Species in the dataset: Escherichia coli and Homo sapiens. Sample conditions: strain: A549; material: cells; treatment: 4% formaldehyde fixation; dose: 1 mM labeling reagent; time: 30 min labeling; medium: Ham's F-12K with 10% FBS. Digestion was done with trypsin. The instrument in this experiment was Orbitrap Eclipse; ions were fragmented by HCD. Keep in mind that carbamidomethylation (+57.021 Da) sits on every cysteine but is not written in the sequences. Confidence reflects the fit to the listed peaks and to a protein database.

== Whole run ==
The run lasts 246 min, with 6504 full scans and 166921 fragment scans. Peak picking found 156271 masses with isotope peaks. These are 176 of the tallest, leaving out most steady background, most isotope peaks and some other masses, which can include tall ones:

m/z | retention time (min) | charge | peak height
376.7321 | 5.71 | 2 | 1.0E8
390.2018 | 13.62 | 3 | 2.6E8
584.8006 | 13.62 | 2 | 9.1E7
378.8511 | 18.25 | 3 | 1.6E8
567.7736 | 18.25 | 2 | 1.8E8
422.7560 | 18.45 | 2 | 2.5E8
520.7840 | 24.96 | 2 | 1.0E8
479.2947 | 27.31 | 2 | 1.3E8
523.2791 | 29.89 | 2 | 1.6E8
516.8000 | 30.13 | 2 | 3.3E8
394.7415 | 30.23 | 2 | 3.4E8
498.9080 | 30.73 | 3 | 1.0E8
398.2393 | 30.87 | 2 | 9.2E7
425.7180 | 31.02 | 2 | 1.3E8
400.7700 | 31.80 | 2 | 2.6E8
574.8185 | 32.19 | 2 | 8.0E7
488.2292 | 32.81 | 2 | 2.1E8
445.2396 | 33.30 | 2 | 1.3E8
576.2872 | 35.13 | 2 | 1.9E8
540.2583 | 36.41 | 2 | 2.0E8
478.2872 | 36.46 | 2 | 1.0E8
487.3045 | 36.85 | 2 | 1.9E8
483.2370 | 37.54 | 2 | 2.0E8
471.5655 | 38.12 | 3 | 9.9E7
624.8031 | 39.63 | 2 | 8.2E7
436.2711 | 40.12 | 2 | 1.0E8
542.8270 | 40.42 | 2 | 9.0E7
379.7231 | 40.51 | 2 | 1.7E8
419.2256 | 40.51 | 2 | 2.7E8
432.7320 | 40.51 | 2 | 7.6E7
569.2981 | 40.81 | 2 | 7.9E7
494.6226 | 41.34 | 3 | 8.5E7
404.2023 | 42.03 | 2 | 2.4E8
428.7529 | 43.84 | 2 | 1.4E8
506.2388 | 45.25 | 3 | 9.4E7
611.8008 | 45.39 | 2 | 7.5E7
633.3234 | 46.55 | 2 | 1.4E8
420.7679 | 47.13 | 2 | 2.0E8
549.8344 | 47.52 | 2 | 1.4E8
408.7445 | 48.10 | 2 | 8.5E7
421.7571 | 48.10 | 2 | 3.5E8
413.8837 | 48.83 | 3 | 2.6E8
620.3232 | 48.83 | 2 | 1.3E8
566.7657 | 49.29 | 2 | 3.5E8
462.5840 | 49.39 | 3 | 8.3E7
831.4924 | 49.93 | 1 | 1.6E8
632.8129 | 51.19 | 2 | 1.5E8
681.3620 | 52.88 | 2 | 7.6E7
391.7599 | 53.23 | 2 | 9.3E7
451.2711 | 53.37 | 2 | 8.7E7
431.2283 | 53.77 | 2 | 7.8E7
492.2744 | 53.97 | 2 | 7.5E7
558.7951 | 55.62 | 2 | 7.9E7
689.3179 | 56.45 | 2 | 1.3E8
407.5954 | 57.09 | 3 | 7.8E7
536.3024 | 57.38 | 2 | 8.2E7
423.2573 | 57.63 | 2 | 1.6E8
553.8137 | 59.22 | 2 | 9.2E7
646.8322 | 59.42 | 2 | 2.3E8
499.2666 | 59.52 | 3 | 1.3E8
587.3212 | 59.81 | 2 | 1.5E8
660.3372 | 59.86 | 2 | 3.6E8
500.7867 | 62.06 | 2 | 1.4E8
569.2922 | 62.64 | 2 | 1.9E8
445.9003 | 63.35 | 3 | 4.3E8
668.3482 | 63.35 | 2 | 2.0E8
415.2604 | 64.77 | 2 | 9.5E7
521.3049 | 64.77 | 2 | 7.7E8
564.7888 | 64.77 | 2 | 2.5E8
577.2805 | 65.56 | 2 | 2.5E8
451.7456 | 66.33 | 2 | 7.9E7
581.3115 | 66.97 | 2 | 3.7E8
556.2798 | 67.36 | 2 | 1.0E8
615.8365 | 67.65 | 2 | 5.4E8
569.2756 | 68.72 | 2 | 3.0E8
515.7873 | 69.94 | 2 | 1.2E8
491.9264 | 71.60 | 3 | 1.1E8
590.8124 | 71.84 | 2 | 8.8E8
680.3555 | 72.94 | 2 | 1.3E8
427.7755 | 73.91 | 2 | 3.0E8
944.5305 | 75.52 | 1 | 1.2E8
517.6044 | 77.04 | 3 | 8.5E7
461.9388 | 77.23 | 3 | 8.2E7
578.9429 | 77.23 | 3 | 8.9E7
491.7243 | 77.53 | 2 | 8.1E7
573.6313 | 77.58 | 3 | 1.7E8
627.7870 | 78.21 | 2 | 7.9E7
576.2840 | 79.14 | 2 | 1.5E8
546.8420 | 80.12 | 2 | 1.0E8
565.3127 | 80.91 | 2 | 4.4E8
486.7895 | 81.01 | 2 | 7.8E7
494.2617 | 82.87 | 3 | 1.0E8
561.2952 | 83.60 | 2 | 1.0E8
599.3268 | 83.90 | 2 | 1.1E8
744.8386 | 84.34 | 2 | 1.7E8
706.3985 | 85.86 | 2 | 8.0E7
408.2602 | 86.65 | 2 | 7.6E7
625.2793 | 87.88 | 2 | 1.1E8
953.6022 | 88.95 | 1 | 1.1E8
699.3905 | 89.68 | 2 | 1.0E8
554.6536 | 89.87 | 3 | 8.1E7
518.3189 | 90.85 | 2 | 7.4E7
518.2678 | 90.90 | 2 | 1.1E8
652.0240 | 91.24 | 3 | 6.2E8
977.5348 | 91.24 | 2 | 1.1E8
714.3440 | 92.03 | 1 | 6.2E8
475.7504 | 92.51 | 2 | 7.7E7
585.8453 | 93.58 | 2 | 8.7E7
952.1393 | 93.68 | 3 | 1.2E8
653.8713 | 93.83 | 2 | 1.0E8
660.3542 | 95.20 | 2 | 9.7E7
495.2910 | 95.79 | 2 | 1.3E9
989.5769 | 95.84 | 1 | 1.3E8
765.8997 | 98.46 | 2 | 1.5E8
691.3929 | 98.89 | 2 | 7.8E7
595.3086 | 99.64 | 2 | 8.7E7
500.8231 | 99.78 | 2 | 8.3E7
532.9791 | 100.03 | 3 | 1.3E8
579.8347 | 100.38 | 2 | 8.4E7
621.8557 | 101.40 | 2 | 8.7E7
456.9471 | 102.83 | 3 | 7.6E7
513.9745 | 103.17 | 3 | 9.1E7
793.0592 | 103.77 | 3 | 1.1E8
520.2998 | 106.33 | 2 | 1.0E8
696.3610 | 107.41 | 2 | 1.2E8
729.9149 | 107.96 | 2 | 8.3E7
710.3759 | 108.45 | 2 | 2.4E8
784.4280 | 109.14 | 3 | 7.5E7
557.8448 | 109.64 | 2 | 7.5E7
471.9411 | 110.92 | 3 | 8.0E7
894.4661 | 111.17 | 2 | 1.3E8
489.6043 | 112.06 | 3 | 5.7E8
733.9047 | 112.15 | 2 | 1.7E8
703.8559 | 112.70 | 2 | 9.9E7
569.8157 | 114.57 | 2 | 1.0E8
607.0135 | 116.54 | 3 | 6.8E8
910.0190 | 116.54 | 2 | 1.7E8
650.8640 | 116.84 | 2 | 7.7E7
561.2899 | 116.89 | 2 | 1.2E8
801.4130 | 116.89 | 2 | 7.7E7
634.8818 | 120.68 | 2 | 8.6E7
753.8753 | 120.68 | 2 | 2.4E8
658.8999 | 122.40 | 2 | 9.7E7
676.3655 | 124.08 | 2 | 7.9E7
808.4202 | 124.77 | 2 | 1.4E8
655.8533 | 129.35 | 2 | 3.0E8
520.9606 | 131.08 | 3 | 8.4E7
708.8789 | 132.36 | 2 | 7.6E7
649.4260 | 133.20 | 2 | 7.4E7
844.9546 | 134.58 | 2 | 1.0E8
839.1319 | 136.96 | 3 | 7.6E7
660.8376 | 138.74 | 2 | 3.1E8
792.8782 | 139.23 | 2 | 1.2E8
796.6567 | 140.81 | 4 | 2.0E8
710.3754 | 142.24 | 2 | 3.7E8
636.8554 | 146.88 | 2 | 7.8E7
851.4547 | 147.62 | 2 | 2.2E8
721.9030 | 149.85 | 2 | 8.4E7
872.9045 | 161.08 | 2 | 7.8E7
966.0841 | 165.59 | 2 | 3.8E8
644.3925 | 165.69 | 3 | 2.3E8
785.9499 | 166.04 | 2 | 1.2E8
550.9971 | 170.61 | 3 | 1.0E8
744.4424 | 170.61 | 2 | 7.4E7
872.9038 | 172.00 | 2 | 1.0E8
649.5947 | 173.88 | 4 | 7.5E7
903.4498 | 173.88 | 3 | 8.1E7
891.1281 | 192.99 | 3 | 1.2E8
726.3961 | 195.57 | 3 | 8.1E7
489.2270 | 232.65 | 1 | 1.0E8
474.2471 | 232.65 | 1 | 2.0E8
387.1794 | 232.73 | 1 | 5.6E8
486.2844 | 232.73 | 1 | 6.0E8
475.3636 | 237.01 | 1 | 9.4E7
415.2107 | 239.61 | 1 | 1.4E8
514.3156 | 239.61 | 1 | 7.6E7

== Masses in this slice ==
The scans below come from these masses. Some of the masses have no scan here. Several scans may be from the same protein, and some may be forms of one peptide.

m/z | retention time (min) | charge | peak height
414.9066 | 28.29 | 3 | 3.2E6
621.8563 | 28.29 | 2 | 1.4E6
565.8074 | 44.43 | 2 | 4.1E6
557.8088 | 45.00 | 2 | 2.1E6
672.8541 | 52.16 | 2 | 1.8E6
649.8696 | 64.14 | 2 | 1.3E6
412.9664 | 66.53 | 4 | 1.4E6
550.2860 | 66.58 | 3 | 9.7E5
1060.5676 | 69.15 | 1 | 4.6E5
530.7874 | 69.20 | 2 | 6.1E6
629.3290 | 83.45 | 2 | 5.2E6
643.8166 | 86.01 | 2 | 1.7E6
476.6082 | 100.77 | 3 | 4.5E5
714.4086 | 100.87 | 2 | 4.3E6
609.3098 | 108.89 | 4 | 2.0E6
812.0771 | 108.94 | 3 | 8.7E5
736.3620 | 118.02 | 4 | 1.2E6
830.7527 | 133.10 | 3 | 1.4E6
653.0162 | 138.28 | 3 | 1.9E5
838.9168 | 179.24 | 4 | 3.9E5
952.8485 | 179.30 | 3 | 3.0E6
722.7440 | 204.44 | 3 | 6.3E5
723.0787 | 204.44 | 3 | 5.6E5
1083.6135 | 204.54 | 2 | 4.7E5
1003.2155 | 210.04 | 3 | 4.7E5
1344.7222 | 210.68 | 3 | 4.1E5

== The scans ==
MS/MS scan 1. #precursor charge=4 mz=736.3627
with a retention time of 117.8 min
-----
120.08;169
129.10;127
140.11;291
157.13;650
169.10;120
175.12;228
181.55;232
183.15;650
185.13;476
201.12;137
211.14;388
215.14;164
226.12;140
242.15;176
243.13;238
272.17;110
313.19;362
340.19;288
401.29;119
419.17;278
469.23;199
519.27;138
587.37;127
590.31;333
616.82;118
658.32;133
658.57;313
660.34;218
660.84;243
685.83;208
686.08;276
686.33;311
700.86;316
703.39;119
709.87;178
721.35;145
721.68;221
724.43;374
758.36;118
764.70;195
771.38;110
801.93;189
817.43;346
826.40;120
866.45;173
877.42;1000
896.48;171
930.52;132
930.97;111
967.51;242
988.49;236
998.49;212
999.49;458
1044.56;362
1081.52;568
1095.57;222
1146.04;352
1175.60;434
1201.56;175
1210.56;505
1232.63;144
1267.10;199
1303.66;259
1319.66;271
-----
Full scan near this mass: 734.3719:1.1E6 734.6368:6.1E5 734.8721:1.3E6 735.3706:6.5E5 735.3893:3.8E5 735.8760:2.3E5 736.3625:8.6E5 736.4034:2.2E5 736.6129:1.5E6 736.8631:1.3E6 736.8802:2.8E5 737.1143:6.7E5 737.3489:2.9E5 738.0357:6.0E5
Ions assigned:
| m/z | ion |
|---|---|
| 877.42 | y22+++ |
| 157.13 | a2 |
| 183.15 | int(PL-CO) |
| 1081.52 | y18++ |
| 1210.56 | y20++ |
| 185.13 | b2 |
| 211.14 | int(PL) |
| 724.43 | y5 |
| 313.19 | b3 |
| 1146.04 | y19++ |
| 700.86 | y12-H2O++ |
| 658.57 | y22++++ isotope |
| 340.19 | int(PLE) |
| 1319.66 | y11 |
| 660.84 | y11++ isotope |
| 967.51 | y8 |
| 243.13 | int(LE) |
| 175.12 | y1 |
| 1095.57 | y9 |
| 721.68 | y18+++ isotope |
| 660.34 | y11++ |
| 469.23 | int(PLEE) |
| 1267.10 | y21++ |
| 801.93 | y13++ |
| 709.87 | y12++ |
| 242.15 | y5+++ |
| 1201.56 | y20-H2O++ |
| 866.45 | y14++ |
| 896.48 | y7 |
| 215.14 | int(LE-CO) |
| 721.35 | y18+++ |
| 1232.63 | y10 |
| 226.12 | int(QP) |
| 658.32 | y22++++ |
| 587.37 | y4 |
| 401.29 | y3 |
| 616.82 | y10++ |
| 930.97 | y15++ |
Proposed peptides:
1. ALQPLEEGEDEEK(prop)VSHQAGDHWLIR (confidence 90%)
Source protein: Major vault protein (MVP, Q14764)

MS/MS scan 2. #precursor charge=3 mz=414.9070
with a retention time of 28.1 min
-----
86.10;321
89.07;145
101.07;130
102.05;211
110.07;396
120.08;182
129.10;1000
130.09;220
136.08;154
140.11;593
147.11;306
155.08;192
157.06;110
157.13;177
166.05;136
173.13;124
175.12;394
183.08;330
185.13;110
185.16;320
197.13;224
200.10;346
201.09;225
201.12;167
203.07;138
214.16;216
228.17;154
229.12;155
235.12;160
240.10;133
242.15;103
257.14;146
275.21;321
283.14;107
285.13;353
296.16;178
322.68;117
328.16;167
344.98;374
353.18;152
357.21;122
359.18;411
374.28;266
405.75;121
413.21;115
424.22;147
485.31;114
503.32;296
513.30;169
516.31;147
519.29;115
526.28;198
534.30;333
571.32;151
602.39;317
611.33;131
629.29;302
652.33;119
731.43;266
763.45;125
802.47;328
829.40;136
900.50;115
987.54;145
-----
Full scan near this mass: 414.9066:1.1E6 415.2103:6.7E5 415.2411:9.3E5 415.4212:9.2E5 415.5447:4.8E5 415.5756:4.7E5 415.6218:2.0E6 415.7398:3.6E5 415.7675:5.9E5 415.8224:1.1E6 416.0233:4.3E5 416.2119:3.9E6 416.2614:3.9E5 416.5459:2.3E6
Ions assigned:
| m/z | ion |
|---|---|
| 129.10 | y1-H2O |
| 200.10 | b2 |
| 183.08 | b2-NH3 |
| 802.47 | y7 |
| 86.10 | imm(L/I) |
| 275.21 | y2 |
| 602.39 | y5 |
| 147.11 | y1 |
| 503.32 | y4 |
| 374.28 | y3 |
| 731.43 | y6 |
| 130.09 | y1-NH3 |
| 102.05 | imm(E) |
| 513.30 | y9-H2O++ |
| 328.16 | b3 |
| 424.22 | b4-NH3 |
| 101.07 | imm(Q) |
| 357.21 | y6-H2O++ |
| 485.31 | y4-H2O |
Proposed peptides:
1. AQQLAEVEVKK (confidence 99%)
Source protein: Major vault protein (MVP, Q14764)

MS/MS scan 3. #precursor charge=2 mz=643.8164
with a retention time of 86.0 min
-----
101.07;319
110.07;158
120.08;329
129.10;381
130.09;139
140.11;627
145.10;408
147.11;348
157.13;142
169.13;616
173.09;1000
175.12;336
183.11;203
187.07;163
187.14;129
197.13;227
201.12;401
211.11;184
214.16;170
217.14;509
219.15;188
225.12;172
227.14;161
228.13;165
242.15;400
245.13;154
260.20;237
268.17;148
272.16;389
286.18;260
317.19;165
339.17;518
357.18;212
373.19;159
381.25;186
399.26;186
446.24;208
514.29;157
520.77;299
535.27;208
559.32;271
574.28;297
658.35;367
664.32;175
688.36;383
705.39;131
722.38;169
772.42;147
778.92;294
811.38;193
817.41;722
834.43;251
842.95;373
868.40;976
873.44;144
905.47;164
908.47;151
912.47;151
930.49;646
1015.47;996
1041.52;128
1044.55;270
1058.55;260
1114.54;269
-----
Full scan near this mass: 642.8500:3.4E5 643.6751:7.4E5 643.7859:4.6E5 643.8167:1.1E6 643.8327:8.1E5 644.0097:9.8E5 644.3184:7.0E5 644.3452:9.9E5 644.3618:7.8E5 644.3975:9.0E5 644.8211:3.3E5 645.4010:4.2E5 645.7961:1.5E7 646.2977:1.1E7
Ions assigned:
| m/z | ion |
|---|---|
| 173.09 | b2 |
| 1015.47 | y9 |
| 868.40 | y8 |
| 145.10 | a2 |
| 201.12 | y2-NH3 |
| 272.16 | b3 |
| 129.10 | y1-H2O |
| 147.11 | y1 |
| 120.08 | imm(F) |
| 1114.54 | y10 |
| 535.27 | y5 |
| 811.38 | y7 |
| 664.32 | y6 |
| 130.09 | y1-NH3 |
Proposed peptides:
1. TAVFGFETSEAK (confidence 99%)
Source protein: Major vault protein (MVP, Q14764)
Likely co-fragmented peptide: EVQLEELEAAR [z=2] - y1 175.12, y3 317.19, b3 357.18, y4 446.24, y5 559.32, y6 688.36, y7 817.41, y8 930.49, y9 1058.55

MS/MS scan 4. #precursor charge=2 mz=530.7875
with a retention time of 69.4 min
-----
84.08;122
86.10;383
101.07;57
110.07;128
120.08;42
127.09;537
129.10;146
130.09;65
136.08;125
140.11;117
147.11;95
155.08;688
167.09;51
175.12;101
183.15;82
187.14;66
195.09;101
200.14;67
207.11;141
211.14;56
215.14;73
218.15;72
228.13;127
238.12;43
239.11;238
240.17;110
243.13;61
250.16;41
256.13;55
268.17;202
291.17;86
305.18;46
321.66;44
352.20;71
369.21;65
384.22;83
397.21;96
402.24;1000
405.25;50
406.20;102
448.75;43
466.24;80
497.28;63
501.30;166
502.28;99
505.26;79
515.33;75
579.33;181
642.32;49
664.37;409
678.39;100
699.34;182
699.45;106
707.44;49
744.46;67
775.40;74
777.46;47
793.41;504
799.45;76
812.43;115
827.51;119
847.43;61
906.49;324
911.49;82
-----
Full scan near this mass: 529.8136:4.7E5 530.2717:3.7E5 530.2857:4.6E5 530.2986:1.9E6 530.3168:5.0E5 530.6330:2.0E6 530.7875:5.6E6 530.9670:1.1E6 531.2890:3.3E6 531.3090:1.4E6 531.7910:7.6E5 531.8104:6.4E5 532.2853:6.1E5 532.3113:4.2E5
Ions assigned:
| m/z | ion |
|---|---|
| 402.24 | y4 |
| 155.08 | b2 |
| 127.09 | a2 |
| 793.41 | y7 |
| 664.37 | y6 |
| 86.10 | imm(L/I) |
| 906.49 | y8 |
| 268.17 | b3 |
| 501.30 | y5 |
| 129.10 | y1-H2O |
| 136.08 | imm(Y) |
| 84.08 | imm(K-NH3) |
| 240.17 | a3 |
| 406.20 | int(LEY) |
| 502.28 | y9++ |
| 397.21 | b4 |
| 147.11 | y1 |
| 384.22 | y4-H2O |
| 183.15 | int(PL-CO) |
| 505.26 | int(LEYV) |
| 775.40 | y7-H2O |
| 215.14 | int(LE-CO) |
| 218.15 | y2 |
| 200.14 | y2-H2O |
| 130.09 | y1-NH3 |
| 369.21 | a4 |
| 243.13 | int(LE) |
| 211.14 | int(PL) |
| 256.13 | int(PSA) |
| 305.18 | y3 |
| 238.12 | int(PSA-H2O) |
| 250.16 | b3-H2O |
Proposed peptides:
1. GPLEYVPSAK (confidence 99%)
Source protein: Major vault protein (MVP, Q14764)

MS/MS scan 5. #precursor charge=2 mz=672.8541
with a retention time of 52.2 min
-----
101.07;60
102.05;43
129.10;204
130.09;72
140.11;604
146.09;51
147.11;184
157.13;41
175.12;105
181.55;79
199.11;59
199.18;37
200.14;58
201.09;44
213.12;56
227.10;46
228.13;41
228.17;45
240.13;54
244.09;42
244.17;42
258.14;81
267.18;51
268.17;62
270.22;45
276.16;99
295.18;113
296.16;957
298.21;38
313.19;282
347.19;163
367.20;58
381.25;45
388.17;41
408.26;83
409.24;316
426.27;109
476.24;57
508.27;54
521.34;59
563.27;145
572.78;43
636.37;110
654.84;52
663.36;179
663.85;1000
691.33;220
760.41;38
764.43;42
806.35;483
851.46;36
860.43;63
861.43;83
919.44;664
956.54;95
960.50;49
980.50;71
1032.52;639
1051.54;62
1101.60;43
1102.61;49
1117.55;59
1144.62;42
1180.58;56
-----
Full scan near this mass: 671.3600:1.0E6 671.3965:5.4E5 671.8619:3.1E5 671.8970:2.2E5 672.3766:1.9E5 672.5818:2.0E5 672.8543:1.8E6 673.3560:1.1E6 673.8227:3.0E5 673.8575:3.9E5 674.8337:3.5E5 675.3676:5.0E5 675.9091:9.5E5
Ions assigned:
| m/z | ion |
|---|---|
| 663.85 | prec-H2O++ |
| 296.16 | b2-NH3 |
| 919.44 | y8 |
| 1032.52 | y9 |
| 806.35 | y7 |
| 409.24 | b3-NH3 |
| 313.19 | b2 |
| 691.33 | y6 |
| 129.10 | y1-H2O |
| 147.11 | y1 |
| 347.19 | y3 |
| 563.27 | y5 |
| 295.18 | b2-H2O |
| 636.37 | b5-H2O |
| 426.27 | b3 |
| 276.16 | y2 |
| 408.26 | b3-H2O |
| 258.14 | y2-H2O |
| 130.09 | y1-NH3 |
| 980.50 | b8-H2O |
| 1051.54 | b9-H2O |
| 101.07 | a1 |
| 521.34 | b4-H2O |
| 476.24 | y4 |
| 1180.58 | b10-H2O |
| 270.22 | int(K(prop)I-CO) |
| 201.09 | int(EA) |
| 102.05 | imm(E) |
| 244.09 | int(DQ) |
| 764.43 | b6-H2O |
| 298.21 | int(K(prop)I) |
| 851.46 | b7-H2O |
Proposed peptides:
1. QK(prop)ILDQSEAEK (confidence 90%)
Source protein: Major vault protein (MVP, Q14764)

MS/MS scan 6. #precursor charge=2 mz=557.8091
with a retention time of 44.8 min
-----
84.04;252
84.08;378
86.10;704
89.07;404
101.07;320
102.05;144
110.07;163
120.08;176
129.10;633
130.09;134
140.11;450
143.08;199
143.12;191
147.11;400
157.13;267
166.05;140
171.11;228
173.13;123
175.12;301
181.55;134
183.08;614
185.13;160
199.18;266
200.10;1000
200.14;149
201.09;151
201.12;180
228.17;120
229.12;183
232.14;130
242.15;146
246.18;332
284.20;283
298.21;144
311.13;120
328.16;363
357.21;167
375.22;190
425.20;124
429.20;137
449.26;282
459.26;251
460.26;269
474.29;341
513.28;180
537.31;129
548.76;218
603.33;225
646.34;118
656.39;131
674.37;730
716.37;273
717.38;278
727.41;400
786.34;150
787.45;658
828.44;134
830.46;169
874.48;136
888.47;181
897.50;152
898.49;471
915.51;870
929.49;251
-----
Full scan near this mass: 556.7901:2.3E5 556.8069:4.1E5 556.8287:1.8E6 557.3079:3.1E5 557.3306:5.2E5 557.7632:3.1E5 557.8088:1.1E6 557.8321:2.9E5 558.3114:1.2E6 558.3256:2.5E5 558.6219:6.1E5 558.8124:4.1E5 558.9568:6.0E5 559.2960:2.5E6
Against scan 2, the neutral mass is about 128.10 Da lighter. Recurring here: that scan's b2, b3 and y1. Shifted by that mass: scan 2's y3 to 246.18 (y2 here), y4 to 375.22 (y3 here), y5 to 474.29 (y4 here), y6 to 603.33 (y5 here), y7 to 674.37 (y6 here).
Ions assigned:
| m/z | ion |
|---|---|
| 200.10 | b2 |
| 915.51 | y8 |
| 674.37 | y6 |
| 86.10 | imm(L/I) |
| 787.45 | y7 |
| 129.10 | y1-H2O |
| 183.08 | b2-NH3 |
| 898.49 | y8-NH3 |
| 147.11 | y1 |
| 84.08 | imm(K-NH3) |
| 328.16 | b3 |
| 474.29 | y4 |
| 246.18 | y2 |
| 101.07 | imm(Q) |
| 449.26 | y8-H2O++ |
| 157.13 | int(LA-CO) |
| 84.04 | imm(E-H2O) |
| 603.33 | y5 |
| 375.22 | y3 |
| 229.12 | int(EV) |
| 513.28 | y9-H2O++ |
| 201.12 | int(EV-CO) |
| 357.21 | y3-H2O |
| 185.13 | int(LA) |
| 897.50 | y8-H2O |
| 201.09 | int(AE) |
| 242.15 | int(QL) |
| 102.05 | imm(E) |
| 429.20 | int(AEVE) |
| 130.09 | y1-NH3 |
| 311.13 | b3-NH3 |
| 228.17 | y2-H2O |
Proposed peptides:
1. AQQLAEVEVK (confidence 99%)
Source protein: Major vault protein (MVP, Q14764)

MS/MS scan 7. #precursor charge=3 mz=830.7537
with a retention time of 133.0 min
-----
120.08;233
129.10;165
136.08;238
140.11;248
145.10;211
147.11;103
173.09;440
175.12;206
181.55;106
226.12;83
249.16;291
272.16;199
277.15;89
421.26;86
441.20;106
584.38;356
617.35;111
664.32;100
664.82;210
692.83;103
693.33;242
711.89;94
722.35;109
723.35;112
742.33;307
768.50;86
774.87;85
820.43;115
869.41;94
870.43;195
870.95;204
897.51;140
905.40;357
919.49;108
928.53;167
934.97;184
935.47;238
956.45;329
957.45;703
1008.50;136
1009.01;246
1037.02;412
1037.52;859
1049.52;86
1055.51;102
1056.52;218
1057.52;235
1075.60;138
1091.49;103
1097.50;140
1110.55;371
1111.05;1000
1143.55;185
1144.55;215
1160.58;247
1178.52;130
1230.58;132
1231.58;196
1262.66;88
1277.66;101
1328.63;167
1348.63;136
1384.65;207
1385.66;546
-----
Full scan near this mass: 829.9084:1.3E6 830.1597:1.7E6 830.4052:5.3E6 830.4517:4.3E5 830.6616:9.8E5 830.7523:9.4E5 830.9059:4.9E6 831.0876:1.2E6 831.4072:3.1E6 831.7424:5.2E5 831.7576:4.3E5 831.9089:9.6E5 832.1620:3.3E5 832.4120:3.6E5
Ions assigned: none
Proposed peptides: no peptide assigned

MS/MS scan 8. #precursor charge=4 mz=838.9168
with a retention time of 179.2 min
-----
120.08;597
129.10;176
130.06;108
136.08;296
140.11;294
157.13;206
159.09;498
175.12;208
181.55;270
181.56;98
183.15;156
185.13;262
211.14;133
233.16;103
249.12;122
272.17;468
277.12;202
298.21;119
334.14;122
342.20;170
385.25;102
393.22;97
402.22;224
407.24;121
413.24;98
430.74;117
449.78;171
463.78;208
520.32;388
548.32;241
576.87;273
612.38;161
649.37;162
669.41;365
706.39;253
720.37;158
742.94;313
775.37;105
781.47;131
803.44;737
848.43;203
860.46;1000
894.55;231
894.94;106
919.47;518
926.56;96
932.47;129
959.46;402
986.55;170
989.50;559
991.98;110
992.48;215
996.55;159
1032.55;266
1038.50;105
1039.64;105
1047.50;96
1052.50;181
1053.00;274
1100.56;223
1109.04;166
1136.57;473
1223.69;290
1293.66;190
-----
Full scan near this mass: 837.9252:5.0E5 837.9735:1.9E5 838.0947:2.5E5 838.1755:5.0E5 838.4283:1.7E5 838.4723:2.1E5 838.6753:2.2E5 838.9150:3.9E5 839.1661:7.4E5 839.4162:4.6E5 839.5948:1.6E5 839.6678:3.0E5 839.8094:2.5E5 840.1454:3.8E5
Ions assigned:
| m/z | ion |
|---|---|
| 860.46 | y8 |
| 803.44 | y7 |
| 120.08 | imm(F) |
| 989.50 | y9 |
| 159.09 | imm(W) |
| 1136.57 | y10 |
| 272.17 | y2 |
| 959.46 | b18++ |
| 136.08 | imm(Y) |
| 1053.00 | b19++ isotope |
| 185.13 | b2 |
| 706.39 | y6 |
| 548.32 | y4 |
| 402.22 | y7++ |
| 175.12 | y1 |
| 157.13 | a2 |
| 277.12 | int(FE) |
| 1052.50 | b19++ |
| 342.20 | int(LLD) |
| 1109.04 | b20++ |
| 649.37 | y5 |
| 183.15 | int(IP-CO) |
| 211.14 | int(IP) |
| 932.47 | b8 |
| 334.14 | int(FEG) |
| 249.12 | int(FE-CO) |
| 298.21 | b3 |
| 430.74 | y8++ |
| 894.94 | b17++ |
| 385.25 | y3 |
| 413.24 | b4 |
| 393.22 | y7-H2O++ |
| 1047.50 | b9 |
Proposed peptides:
1. ALLDFEDKDGDKVVAGDEWLFEGPGTYIPR (confidence 99%)
Source protein: Major vault protein (MVP, Q14764)

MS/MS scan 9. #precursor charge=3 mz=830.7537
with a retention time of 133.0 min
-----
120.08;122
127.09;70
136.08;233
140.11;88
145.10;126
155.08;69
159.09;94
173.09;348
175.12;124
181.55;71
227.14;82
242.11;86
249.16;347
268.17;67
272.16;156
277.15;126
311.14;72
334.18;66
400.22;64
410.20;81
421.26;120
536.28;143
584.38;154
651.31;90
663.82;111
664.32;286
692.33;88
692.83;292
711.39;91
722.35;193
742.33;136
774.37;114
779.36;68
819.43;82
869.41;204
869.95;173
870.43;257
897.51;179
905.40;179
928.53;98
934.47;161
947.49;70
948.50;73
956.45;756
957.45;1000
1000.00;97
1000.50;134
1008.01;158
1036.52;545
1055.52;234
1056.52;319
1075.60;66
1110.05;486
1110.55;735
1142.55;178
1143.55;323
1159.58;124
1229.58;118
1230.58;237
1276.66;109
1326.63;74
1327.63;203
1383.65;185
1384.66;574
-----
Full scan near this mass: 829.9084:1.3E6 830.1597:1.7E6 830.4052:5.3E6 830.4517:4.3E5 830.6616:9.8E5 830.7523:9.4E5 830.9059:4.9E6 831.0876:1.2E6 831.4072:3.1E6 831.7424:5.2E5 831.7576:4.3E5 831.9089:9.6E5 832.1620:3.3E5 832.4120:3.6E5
Ions assigned:
| m/z | ion |
|---|---|
| 1110.55 | b21++ isotope |
| 1036.52 | y19++ |
| 1110.05 | b21++ |
| 173.09 | b2 |
| 897.51 | y8 |
| 869.95 | y16++ |
| 934.47 | y17++ |
| 1008.01 | y18++ |
| 272.16 | b3 |
| 145.10 | a2 |
| 1159.58 | y21++ |
| 175.12 | y1 |
| 120.08 | imm(F) |
| 711.39 | y13++ |
| 819.43 | y15++ |
| 155.08 | b2-H2O |
Proposed peptides:
1. TAVFGFETSEAK(prop)GPDGMALPRPR (confidence 75%)
Source protein: Major vault protein (MVP, Q14764), if the peptide is right

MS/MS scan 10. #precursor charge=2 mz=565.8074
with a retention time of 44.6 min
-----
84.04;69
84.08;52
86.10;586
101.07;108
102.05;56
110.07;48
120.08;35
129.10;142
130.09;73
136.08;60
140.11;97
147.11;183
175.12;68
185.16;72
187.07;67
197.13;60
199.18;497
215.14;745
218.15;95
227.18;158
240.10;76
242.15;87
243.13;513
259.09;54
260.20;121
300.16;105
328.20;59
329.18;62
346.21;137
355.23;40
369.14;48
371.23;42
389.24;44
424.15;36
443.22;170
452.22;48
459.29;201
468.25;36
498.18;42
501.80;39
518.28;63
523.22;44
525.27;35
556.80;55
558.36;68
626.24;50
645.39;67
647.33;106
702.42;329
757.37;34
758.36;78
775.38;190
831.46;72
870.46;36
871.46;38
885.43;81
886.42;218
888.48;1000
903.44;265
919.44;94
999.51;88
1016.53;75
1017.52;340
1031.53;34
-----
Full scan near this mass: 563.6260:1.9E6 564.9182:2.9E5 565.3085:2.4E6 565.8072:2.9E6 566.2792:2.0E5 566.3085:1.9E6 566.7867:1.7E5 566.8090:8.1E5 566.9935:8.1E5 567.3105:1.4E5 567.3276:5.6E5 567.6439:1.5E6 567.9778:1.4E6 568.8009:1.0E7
Ions assigned:
| m/z | ion |
|---|---|
| 888.48 | y9 |
| 215.14 | a2 |
| 86.10 | imm(L/I) |
| 243.13 | b2 |
| 1017.52 | y10 |
| 702.42 | y7 |
| 459.29 | y4 |
| 147.11 | y1 |
| 129.10 | y1-H2O |
| 346.21 | y3 |
| 101.07 | imm(Q) |
| 300.16 | b3 |
| 218.15 | y2 |
| 999.51 | y10-H2O |
| 242.15 | int(LQ) |
| 130.09 | y1-NH3 |
| 831.46 | y8 |
| 84.04 | imm(E-H2O) |
| 558.36 | y5 |
| 187.07 | int(EG) |
| 645.39 | y6 |
| 329.18 | y3-NH3 |
| 328.20 | y3-H2O |
| 102.05 | imm(E) |
| 556.80 | prec-H2O++ |
| 84.08 | imm(K-NH3) |
| 871.46 | y9-NH3 |
| 870.46 | y9-H2O |
Proposed peptides:
1. IEGEGSVLQAK (confidence 99%)
Source protein: Major vault protein (MVP, Q14764)
Likely co-fragmented peptide: LLQQEEEIK [z=2] - b2 227.18, y2 260.20, b3 355.23, y3 389.24, y4 518.28, y5 647.33, y6 775.38, y7 903.44, y8 1016.53

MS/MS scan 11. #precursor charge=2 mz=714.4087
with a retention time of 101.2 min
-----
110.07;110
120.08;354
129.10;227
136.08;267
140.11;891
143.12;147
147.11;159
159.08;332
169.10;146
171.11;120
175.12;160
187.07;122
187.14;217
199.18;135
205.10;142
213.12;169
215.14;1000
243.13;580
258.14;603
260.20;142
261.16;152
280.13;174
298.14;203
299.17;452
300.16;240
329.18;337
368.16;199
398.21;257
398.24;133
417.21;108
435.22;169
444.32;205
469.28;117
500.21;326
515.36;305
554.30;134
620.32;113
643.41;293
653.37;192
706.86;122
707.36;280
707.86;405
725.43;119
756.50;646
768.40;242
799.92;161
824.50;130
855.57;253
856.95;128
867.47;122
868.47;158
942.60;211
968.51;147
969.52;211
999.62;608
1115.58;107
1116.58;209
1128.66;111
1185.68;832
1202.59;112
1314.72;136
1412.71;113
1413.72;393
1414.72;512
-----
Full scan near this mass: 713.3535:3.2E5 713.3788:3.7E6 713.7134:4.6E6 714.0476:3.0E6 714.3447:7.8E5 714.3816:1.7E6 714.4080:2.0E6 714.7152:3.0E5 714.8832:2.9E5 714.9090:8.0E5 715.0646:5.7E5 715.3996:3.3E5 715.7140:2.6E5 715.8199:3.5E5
Relative to scan 10, the neutral mass is about 297.20 Da heavier. Shared peaks include that scan's b2, b3 and y1. Moved by the same mass: scan 10's y2 to 515.36 (y4 here), y3 to 643.41 (y5 here), y4 to 756.50 (y6 here), y5 to 855.57 (y7 here), y6 to 942.60 (y8 here).
Ions assigned:
| m/z | ion |
|---|---|
| 215.14 | a2 |
| 1185.68 | y11 |
| 756.50 | y6 |
| 999.62 | y9 |
| 243.13 | b2 |
| 515.36 | y4 |
| 643.41 | y5 |
| 855.57 | y7 |
| 300.16 | b3 |
| 129.10 | y1-H2O |
| 942.60 | y8 |
| 444.32 | y3 |
| 147.11 | y1 |
| 260.20 | y2 |
| 1314.72 | y12 |
| 1128.66 | y10 |
Proposed peptides:
1. IEGEGSVLQAK(prop)LK (confidence 90%)
Source protein: Major vault protein (MVP, Q14764)

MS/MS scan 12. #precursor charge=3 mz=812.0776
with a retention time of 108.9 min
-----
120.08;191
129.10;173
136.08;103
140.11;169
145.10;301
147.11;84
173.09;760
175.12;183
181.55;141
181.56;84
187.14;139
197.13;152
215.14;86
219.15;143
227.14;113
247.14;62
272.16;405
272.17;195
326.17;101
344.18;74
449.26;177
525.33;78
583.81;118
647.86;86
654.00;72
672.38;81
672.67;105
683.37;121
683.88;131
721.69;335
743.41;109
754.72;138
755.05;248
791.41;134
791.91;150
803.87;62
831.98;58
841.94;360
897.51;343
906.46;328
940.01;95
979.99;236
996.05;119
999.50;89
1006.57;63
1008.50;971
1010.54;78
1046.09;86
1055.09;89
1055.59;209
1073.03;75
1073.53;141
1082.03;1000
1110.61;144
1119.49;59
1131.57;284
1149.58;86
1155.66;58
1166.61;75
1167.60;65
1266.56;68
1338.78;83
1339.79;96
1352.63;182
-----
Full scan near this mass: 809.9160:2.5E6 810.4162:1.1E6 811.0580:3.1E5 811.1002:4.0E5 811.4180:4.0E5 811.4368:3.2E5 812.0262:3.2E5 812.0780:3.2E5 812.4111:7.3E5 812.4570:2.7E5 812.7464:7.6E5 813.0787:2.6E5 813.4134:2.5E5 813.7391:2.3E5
Ions assigned:
| m/z | ion |
|---|---|
| 1082.03 | b21++ |
| 1008.50 | y19++ |
| 173.09 | b2 |
| 272.16 | b3 |
| 841.94 | y16++ |
| 897.51 | y8 |
| 721.69 | y20+++ |
| 906.46 | y17++ |
| 145.10 | a2 |
| 1131.57 | y21++ |
| 755.05 | y21+++ isotope |
| 979.99 | y18++ |
| 272.17 | y2 |
| 120.08 | imm(F) |
| 175.12 | y1 |
| 449.26 | y8++ |
| 791.91 | y15++ isotope |
| 219.15 | int(VF-CO) |
| 1073.53 | b21-NH3++ |
| 754.72 | y21+++ |
| 791.41 | y15++ |
| 683.88 | y13++ isotope |
| 683.37 | y13++ |
| 583.81 | y11++ |
| 999.50 | y19-H2O++ |
| 647.86 | y12++ |
| 1149.58 | y11-NH3 |
| 525.33 | y4 |
| 1073.03 | b21-H2O++ |
| 1166.61 | y11 |
| 247.14 | int(VF) |
Proposed peptides:
1. TAVFGFETSEAKGPDGMALPRPR (confidence 99%)
Source protein: Major vault protein (MVP, Q14764)

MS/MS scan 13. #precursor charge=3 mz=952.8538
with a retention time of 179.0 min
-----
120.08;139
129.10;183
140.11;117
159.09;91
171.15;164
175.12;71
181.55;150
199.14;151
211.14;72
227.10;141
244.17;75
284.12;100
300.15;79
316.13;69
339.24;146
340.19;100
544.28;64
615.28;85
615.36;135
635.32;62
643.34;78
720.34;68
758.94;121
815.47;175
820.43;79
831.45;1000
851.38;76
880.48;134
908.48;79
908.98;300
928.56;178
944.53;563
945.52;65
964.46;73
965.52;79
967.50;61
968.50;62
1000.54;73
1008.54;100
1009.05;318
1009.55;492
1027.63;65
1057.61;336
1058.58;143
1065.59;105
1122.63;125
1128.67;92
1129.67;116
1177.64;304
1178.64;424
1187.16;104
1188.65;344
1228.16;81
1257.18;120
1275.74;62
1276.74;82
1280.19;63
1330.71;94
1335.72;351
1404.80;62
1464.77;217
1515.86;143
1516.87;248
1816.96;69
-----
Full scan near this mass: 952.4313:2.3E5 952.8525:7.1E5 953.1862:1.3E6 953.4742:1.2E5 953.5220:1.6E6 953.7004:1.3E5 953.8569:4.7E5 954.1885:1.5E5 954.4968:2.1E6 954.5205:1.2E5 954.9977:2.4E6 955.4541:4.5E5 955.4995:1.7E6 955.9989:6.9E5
Ions assigned:
| m/z | ion |
|---|---|
| 831.45 | y15++ |
| 129.10 | y1-H2O |
| 928.56 | y9 |
| 815.47 | y8 |
| 171.15 | a2 |
| 199.14 | b2 |
| 120.08 | imm(F) |
| 615.36 | y6 |
| 1129.67 | y11 isotope |
| 284.12 | int(GPE) |
| 1008.54 | y19++ |
| 340.19 | int(PEL) |
| 1128.67 | y11 |
| 1276.74 | y12 isotope |
| 908.48 | y17++ |
| 244.17 | y2 |
| 1027.63 | y10 |
| 1275.74 | y12 |
Proposed peptides:
1. VVFGPELVSLGPEEQFTVLSLSAGRPK (confidence 90%)
Source protein: Major vault protein (MVP, Q14764)
Likely co-fragmented peptide: IGEWELIQESGVPLKPLFGPGYTGIR [z=3] - y1 175.12, b3 300.15, b5 615.28, y8 820.43, y9 967.50, y11 1177.64, y14 1515.86

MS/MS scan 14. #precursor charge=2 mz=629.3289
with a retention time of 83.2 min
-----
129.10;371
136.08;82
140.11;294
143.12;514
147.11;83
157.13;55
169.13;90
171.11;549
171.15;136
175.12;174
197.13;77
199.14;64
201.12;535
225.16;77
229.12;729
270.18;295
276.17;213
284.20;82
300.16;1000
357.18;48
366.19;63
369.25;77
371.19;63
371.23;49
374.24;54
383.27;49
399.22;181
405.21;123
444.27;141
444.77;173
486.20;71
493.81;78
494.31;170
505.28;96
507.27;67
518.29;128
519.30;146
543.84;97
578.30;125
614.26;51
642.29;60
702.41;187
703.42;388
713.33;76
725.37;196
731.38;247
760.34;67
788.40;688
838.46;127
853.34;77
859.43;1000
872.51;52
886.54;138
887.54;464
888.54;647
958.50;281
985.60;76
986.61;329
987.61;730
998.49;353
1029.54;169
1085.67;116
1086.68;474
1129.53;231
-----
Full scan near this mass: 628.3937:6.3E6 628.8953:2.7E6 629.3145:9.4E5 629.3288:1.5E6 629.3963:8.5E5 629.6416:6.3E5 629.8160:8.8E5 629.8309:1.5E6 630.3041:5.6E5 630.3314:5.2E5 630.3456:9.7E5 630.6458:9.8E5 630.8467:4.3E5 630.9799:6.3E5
Ions assigned:
| m/z | ion |
|---|---|
| 300.16 | b3 |
| 859.43 | y8 |
| 229.12 | b2 |
| 788.40 | y7 |
| 201.12 | a2 |
| 129.10 | y1-H2O |
| 958.50 | y9 |
| 731.38 | y6 |
| 399.22 | b4 |
| 1029.54 | y10 |
| 505.28 | y4 |
| 147.11 | y1 |
| 284.20 | int(LAV) |
| 486.20 | int(PEMQ) |
| 366.19 | y6++ |
| 374.24 | y3 |
| 371.23 | a4 |
Proposed peptides:
1. DLAVAGPEMQVK (confidence 99%)
Source protein: Major vault protein (MVP, Q14764)

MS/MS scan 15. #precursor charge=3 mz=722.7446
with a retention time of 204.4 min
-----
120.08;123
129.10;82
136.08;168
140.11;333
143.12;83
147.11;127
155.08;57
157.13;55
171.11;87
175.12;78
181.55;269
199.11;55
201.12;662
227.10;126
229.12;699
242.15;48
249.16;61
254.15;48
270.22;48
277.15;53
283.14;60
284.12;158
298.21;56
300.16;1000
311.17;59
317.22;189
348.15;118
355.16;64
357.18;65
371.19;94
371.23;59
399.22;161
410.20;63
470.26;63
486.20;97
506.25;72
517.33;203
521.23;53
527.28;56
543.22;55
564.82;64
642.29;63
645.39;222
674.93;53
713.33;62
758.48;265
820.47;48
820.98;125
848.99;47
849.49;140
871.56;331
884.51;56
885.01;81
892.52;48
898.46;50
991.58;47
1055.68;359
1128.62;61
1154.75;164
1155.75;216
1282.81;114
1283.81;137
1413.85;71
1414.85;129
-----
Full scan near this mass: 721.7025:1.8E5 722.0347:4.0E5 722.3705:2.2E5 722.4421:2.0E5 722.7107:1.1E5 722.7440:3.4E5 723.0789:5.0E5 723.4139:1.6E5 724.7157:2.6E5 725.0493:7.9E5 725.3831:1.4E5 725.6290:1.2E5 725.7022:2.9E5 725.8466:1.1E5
Compared with scan 14, the neutral mass is about 908.57 Da heavier. Shared peaks include that scan's b2, b3, b4 and y1. Moved by the same mass, divided by the ion's charge: that scan's y3 to 1282.81 (y11 here), y4 to 1413.85 (y12 here), y6++ to 820.47 (y14++ here).
Ions assigned:
| m/z | ion |
|---|---|
| 300.16 | b3 |
| 229.12 | b2 |
| 201.12 | a2 |
| 1055.68 | y9 |
| 871.56 | y8 |
| 758.48 | y7 |
| 645.39 | y6 |
| 1155.75 | y10 isotope |
| 517.33 | y5 |
| 317.22 | y3 |
| 1154.75 | y10 |
| 399.22 | b4 |
| 284.12 | int(GPE) |
| 1283.81 | y11 isotope |
| 147.11 | y1 |
| 227.10 | int(PE) |
| 1282.81 | y11 |
| 486.20 | int(PEMQ) |
| 171.11 | int(AV) |
| 143.12 | int(AV-CO) |
| 129.10 | y1-H2O |
| 885.01 | y16++ isotope |
| 1413.85 | y12 |
| 355.16 | int(AGPE) |
| 470.26 | b5 |
| 371.23 | y7-NH3++ |
| 155.08 | int(GP) |
| 884.51 | y16++ |
| 298.21 | int(K(prop)L) |
| 527.28 | b6 |
| 199.11 | int(PE-CO) |
| 820.47 | y14++ |
| 270.22 | int(K(prop)L-CO) |
| 242.15 | int(LQ) |
| 848.99 | y15++ |
Proposed peptides:
1. DLAVAGPEMQVK(prop)LLQSLGLK (confidence 90%)
Source protein: Major vault protein (MVP, Q14764)

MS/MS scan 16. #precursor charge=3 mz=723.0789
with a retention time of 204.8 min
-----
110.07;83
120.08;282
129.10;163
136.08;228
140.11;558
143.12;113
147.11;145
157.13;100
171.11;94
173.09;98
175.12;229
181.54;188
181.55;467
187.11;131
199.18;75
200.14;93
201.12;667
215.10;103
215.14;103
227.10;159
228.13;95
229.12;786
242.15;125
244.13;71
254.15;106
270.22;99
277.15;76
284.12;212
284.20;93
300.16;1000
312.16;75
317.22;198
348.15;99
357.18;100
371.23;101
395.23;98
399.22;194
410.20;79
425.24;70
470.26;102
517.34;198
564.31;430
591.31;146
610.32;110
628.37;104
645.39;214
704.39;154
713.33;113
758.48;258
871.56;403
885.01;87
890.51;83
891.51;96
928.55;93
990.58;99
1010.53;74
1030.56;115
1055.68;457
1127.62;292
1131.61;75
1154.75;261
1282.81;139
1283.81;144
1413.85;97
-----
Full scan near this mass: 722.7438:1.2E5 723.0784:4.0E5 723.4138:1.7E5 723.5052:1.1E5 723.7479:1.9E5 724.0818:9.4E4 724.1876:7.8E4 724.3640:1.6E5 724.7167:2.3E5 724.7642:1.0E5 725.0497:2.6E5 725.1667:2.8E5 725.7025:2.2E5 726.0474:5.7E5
Ions assigned:
| m/z | ion |
|---|---|
| 300.16 | b3 |
| 229.12 | b2 |
| 201.12 | a2 |
| 1055.68 | y9 |
| 871.56 | y8 |
| 1154.75 | y10 |
| 758.48 | y7 |
| 645.39 | y6 |
| 284.12 | int(GPE) |
| 517.34 | y5 |
| 317.22 | y3 |
| 399.22 | b4 |
| 129.10 | y1-H2O |
| 227.10 | int(PE) |
| 147.11 | y1 |
| 1283.81 | y11 isotope |
| 1282.81 | y11 |
| 242.15 | int(LQ) |
| 143.12 | int(AV-CO) |
| 628.37 | y6-NH3 |
| 470.26 | b5 |
| 371.23 | y7-NH3++ |
| 1413.85 | y12 |
| 228.13 | int(QV) |
| 171.11 | int(AV) |
| 284.20 | int(VK(prop)) |
| 200.14 | int(QV-CO) |
Proposed peptides:
1. DLAVAGPEMQVK(prop)LLQSLGLK as its M+1 isotope (confidence 90%)
Source protein: Major vault protein (MVP, Q14764)

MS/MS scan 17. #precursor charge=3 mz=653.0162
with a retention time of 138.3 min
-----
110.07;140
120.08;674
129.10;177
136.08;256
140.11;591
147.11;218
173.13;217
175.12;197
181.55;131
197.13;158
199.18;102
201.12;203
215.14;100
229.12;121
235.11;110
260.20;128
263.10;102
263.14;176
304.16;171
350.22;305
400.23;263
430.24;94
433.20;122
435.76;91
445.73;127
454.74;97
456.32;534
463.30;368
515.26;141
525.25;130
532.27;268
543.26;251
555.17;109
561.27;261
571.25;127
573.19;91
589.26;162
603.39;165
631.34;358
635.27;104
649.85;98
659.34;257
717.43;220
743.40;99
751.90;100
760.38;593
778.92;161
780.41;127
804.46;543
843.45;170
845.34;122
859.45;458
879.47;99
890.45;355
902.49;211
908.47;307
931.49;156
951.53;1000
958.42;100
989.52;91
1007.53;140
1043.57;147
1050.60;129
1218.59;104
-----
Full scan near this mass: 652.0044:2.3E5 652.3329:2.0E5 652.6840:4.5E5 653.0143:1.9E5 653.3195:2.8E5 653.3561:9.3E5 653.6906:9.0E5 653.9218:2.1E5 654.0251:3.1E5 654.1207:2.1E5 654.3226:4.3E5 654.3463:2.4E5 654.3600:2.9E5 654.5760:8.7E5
Ions assigned:
| m/z | ion |
|---|---|
| 760.38 | y6 |
| 859.45 | y7 |
| 631.34 | y5 |
| 532.27 | y4 |
| 659.34 | b6 |
| 136.08 | imm(Y) |
| 175.12 | y1 |
| 304.16 | y2 |
| 1043.57 | y8 |
| 433.20 | y3 |
| 649.85 | y11++ |
Proposed peptides:
1. GPLEYVPSAK(prop)VEVVEER (confidence 90%)
Source protein: Major vault protein (MVP, Q14764)

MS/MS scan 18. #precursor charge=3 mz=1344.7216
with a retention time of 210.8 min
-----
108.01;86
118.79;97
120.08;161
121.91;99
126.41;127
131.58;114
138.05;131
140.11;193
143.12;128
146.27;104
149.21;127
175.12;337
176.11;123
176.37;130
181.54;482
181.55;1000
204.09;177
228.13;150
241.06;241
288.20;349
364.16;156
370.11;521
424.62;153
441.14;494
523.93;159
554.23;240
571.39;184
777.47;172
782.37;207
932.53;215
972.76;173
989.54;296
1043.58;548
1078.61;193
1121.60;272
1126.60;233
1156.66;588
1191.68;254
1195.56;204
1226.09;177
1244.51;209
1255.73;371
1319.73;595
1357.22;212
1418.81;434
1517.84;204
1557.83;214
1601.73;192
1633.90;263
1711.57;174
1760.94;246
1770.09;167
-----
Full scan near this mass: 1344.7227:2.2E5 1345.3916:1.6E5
Ions assigned:
| m/z | ion |
|---|---|
| 1319.73 | b11 |
| 1156.66 | y10 |
| 1043.58 | y9 |
| 1418.81 | y12 |
| 1255.73 | y11 |
| 288.20 | y2 |
| 175.12 | y1 |
| 1191.68 | b10 |
| 1760.94 | y15 |
| 571.39 | y5 |
| 120.08 | imm(F) |
Proposed peptides:
1. VVKGEK(prop)SFFLQPGEQLEQGIQDVYVLSEQQGLLLR as its M+1 isotope (confidence 20%)
2. VVK(prop)GEKSFFLQPGEQLEQGIQDVYVLSEQQGLLLR as its M+1 isotope (confidence 20%)
Localization is not certain.
Source protein: Major vault protein (MVP, Q14764), if the peptide is right

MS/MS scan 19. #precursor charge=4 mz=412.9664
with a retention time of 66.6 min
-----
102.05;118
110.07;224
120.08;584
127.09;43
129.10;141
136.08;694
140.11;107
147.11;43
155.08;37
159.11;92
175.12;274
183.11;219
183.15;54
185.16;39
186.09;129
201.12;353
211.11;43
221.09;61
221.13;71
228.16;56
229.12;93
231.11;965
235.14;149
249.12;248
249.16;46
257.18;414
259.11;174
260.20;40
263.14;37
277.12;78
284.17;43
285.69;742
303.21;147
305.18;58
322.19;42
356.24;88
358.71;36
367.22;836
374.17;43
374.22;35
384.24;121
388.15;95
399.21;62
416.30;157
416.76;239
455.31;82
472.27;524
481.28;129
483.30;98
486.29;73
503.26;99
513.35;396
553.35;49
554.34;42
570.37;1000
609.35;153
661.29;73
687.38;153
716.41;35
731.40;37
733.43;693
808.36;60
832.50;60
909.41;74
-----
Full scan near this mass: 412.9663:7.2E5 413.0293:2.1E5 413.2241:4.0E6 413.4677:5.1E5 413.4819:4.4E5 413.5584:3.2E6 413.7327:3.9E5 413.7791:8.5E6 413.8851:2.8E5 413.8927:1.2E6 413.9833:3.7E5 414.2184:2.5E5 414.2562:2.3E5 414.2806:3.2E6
Ions assigned:
| m/z | ion |
|---|---|
| 120.08 | b2-NH3++ |
| 110.07 | imm(H) |
| 129.10 | y1-H2O |
| 384.24 | b4 |
| 483.30 | b5 |
| 356.24 | a4 |
| 455.31 | a5 |
| 909.41 | y7 |
| 661.29 | y5 |
| 808.36 | y6 |
| 147.11 | y1 |
| 284.17 | y2 |
| 554.34 | b6 |
Proposed peptides:
1. VRGAVASVTFDDFHK (confidence 90%)
Source protein: Major vault protein (MVP, Q14764)
Likely co-fragmented peptide: EFEVYGPIKR [z=3] - y1 175.12, b2 277.12, y2 303.21, y3 416.30, y4 513.35, y5 570.37, y6 733.43, y7 832.50

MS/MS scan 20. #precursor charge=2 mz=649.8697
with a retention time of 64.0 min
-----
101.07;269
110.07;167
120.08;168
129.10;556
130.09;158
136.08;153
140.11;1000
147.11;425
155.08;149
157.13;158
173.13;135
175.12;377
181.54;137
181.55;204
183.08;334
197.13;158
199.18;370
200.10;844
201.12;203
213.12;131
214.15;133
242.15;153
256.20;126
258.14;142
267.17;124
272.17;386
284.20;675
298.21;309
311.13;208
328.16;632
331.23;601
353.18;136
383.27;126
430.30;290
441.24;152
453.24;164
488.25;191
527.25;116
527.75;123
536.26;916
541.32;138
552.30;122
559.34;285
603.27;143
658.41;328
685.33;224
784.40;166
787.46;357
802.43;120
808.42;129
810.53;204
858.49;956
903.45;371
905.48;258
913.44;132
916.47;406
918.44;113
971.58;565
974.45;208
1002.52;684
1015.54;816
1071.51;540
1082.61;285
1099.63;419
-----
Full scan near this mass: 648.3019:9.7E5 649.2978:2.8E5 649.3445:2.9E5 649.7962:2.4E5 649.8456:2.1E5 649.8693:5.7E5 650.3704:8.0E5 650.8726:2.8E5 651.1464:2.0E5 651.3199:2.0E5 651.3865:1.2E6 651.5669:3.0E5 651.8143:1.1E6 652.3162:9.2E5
Against scan 2, this peptide measures about 56.03 Da heavier. Recurring here: that scan's b2, b3 and y1. Shifted by that mass: that scan's y2 to 331.23, y3 to 430.30, y4 to 559.34, y5 to 658.41, y6 to 787.46.
Ions assigned:
| m/z | ion |
|---|---|
| 858.49 | y7 |
| 200.10 | b2 |
| 328.16 | b3 |
| 331.23 | y2 |
| 971.58 | y8 |
| 129.10 | y1-H2O |
| 147.11 | y1 |
| 1099.63 | y9 |
| 787.46 | y6 |
| 183.08 | b2-NH3 |
| 658.41 | y5 |
| 430.30 | y3 |
| 1082.61 | y9-NH3 |
| 559.34 | y4 |
| 101.07 | imm(Q) |
| 311.13 | b3-NH3 |
| 130.09 | y1-NH3 |
| 441.24 | b4 |
| 541.32 | y9-H2O++ |
Proposed peptides:
1. AQQLAEVEVK(prop)K (confidence 90%)
Source protein: Major vault protein (MVP, Q14764)

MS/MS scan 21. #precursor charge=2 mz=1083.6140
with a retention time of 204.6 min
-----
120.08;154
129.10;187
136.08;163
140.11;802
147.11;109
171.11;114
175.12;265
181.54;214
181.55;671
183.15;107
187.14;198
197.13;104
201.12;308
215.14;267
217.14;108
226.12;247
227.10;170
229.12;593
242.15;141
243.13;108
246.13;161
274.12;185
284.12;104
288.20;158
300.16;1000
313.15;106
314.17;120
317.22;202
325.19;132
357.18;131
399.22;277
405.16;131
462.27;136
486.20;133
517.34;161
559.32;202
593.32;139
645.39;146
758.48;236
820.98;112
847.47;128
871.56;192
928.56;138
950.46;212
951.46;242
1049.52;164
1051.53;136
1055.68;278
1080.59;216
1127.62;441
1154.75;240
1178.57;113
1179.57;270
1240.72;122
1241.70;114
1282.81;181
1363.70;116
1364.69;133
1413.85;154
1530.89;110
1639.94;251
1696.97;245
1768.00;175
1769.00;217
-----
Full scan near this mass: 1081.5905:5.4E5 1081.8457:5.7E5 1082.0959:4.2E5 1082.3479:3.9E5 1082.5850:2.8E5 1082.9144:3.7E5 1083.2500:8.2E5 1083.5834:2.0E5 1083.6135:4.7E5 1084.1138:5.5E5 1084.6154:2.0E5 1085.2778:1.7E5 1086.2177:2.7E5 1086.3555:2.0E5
Same neutral mass as scan 15, at another charge and at about the same time. The peaks in common include that scan's y5, y6, y7, y8, y9, y10, y11 and y12.
Ions assigned:
| m/z | ion |
|---|---|
| 300.16 | b3 |
| 229.12 | b2 |
| 201.12 | a2 |
| 1055.68 | y9 |
| 399.22 | b4 |
| 1639.94 | y14 |
| 226.12 | int(AGP) |
| 1696.97 | y15 |
| 1154.75 | y10 |
| 758.48 | y7 |
| 1769.00 | y16 isotope |
| 317.22 | y3 |
| 871.56 | y8 |
| 129.10 | y1-H2O |
| 1282.81 | y11 |
| 1768.00 | y16 |
| 517.34 | y5 |
| 1413.85 | y12 |
| 645.39 | y6 |
| 242.15 | int(AVA) |
| 486.20 | int(PEMQ) |
| 325.19 | int(VAGP) |
| 147.11 | y1 |
| 284.12 | int(GPE) |
Proposed peptides:
1. DLAVAGPEMQVK(prop)LLQSLGLK (confidence 90%)
Source protein: Major vault protein (MVP, Q14764)

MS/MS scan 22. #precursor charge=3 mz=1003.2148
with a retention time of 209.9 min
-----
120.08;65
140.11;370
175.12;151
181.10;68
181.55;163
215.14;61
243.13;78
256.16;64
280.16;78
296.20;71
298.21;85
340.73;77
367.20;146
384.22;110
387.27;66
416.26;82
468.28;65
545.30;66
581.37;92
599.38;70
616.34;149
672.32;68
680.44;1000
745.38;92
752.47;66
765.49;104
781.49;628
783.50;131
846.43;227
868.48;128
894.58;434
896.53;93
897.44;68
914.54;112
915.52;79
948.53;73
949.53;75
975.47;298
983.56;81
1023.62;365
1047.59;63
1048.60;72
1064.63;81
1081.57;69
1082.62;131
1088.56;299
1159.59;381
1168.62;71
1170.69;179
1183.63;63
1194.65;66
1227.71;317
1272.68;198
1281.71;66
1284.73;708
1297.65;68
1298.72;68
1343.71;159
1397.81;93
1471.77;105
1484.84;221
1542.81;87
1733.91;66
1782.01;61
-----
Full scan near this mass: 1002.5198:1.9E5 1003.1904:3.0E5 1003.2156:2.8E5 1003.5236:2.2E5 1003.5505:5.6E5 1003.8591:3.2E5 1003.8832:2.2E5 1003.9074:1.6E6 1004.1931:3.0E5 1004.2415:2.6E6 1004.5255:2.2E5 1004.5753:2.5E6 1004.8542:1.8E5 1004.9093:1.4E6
Ions assigned:
| m/z | ion |
|---|---|
| 1159.59 | y10 |
| 1088.56 | y9 |
| 975.47 | y8 |
| 846.43 | y7 |
| 1272.68 | y11 |
| 1343.71 | y12 |
| 175.12 | y1 |
| 616.34 | y5 |
| 868.48 | b16++ |
| 384.22 | int(QAK(prop)) |
| 1471.77 | y13 |
| 745.38 | y6 |
| 1542.81 | y14 |
| 298.21 | int(LAI) |
| 416.26 | y3 |
| 243.13 | b2 |
| 1168.62 | b11 |
| 672.32 | b7 |
| 545.30 | y4 |
| 1281.71 | b12 |
| 256.16 | int(ALA) |
| 215.14 | a2 |
Proposed peptides:
1. IEGEGSVLQAK(prop)LK(prop)AQALAIETEAELQR (confidence 85%)
Source protein: Major vault protein (MVP, Q14764)

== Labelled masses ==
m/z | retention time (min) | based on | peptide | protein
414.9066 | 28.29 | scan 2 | AQQLAEVEVKK | MVP
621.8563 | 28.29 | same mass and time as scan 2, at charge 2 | AQQLAEVEVKK | MVP
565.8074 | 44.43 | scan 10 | IEGEGSVLQAK | MVP
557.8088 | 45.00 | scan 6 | AQQLAEVEVK | MVP
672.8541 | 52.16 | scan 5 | QK(prop)ILDQSEAEK | MVP
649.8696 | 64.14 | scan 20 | AQQLAEVEVK(prop)K | MVP
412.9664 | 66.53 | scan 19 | VRGAVASVTFDDFHK | MVP
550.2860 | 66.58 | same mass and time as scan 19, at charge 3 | VRGAVASVTFDDFHK | MVP
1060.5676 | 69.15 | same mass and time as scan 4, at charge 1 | GPLEYVPSAK | MVP
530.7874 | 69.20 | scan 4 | GPLEYVPSAK | MVP
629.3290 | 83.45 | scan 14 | DLAVAGPEMQVK | MVP
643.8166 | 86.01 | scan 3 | TAVFGFETSEAK | MVP
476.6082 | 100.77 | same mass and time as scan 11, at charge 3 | IEGEGSVLQAK(prop)LK | MVP
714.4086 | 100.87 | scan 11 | IEGEGSVLQAK(prop)LK | MVP
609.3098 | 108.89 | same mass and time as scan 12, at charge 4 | TAVFGFETSEAKGPDGMALPRPR | MVP
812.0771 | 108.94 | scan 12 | TAVFGFETSEAKGPDGMALPRPR | MVP
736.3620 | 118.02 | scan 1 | ALQPLEEGEDEEK(prop)VSHQAGDHWLIR | MVP
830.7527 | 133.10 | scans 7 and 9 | TAVFGFETSEAK(prop)GPDGMALPRPR (uncertain) | MVP, if the peptide is right
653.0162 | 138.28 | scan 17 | GPLEYVPSAK(prop)VEVVEER | MVP
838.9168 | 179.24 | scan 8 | ALLDFEDKDGDKVVAGDEWLFEGPGTYIPR | MVP
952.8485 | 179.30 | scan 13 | VVFGPELVSLGPEEQFTVLSLSAGRPK | MVP
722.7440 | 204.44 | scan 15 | DLAVAGPEMQVK(prop)LLQSLGLK | MVP
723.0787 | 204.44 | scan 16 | DLAVAGPEMQVK(prop)LLQSLGLK as its M+1 isotope | MVP
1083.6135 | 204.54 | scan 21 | DLAVAGPEMQVK(prop)LLQSLGLK | MVP
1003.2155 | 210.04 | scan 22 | IEGEGSVLQAK(prop)LK(prop)AQALAIETEAELQR | MVP
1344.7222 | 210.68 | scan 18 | VVKGEK(prop)SFFLQPGEQLEQGIQDVYVLSEQQGLLLR as its M+1 isotope (only a guess) | MVP, if the peptide is right

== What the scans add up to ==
- Scans 1, 2, 3, 4, 5, 6, 8, 10, 11, 12, 13, 14, 15, 16, 17, 19, 20, 21 and 22: 16 peptides of Major vault protein (MVP, Q14764). These scans cover residues 125-154, 336-377, 480-506, 579-593, 601-623, 691-701, 735-761, 784-794 and 809-828 of its 893 residues. Scans 9 and 18 may belong here too.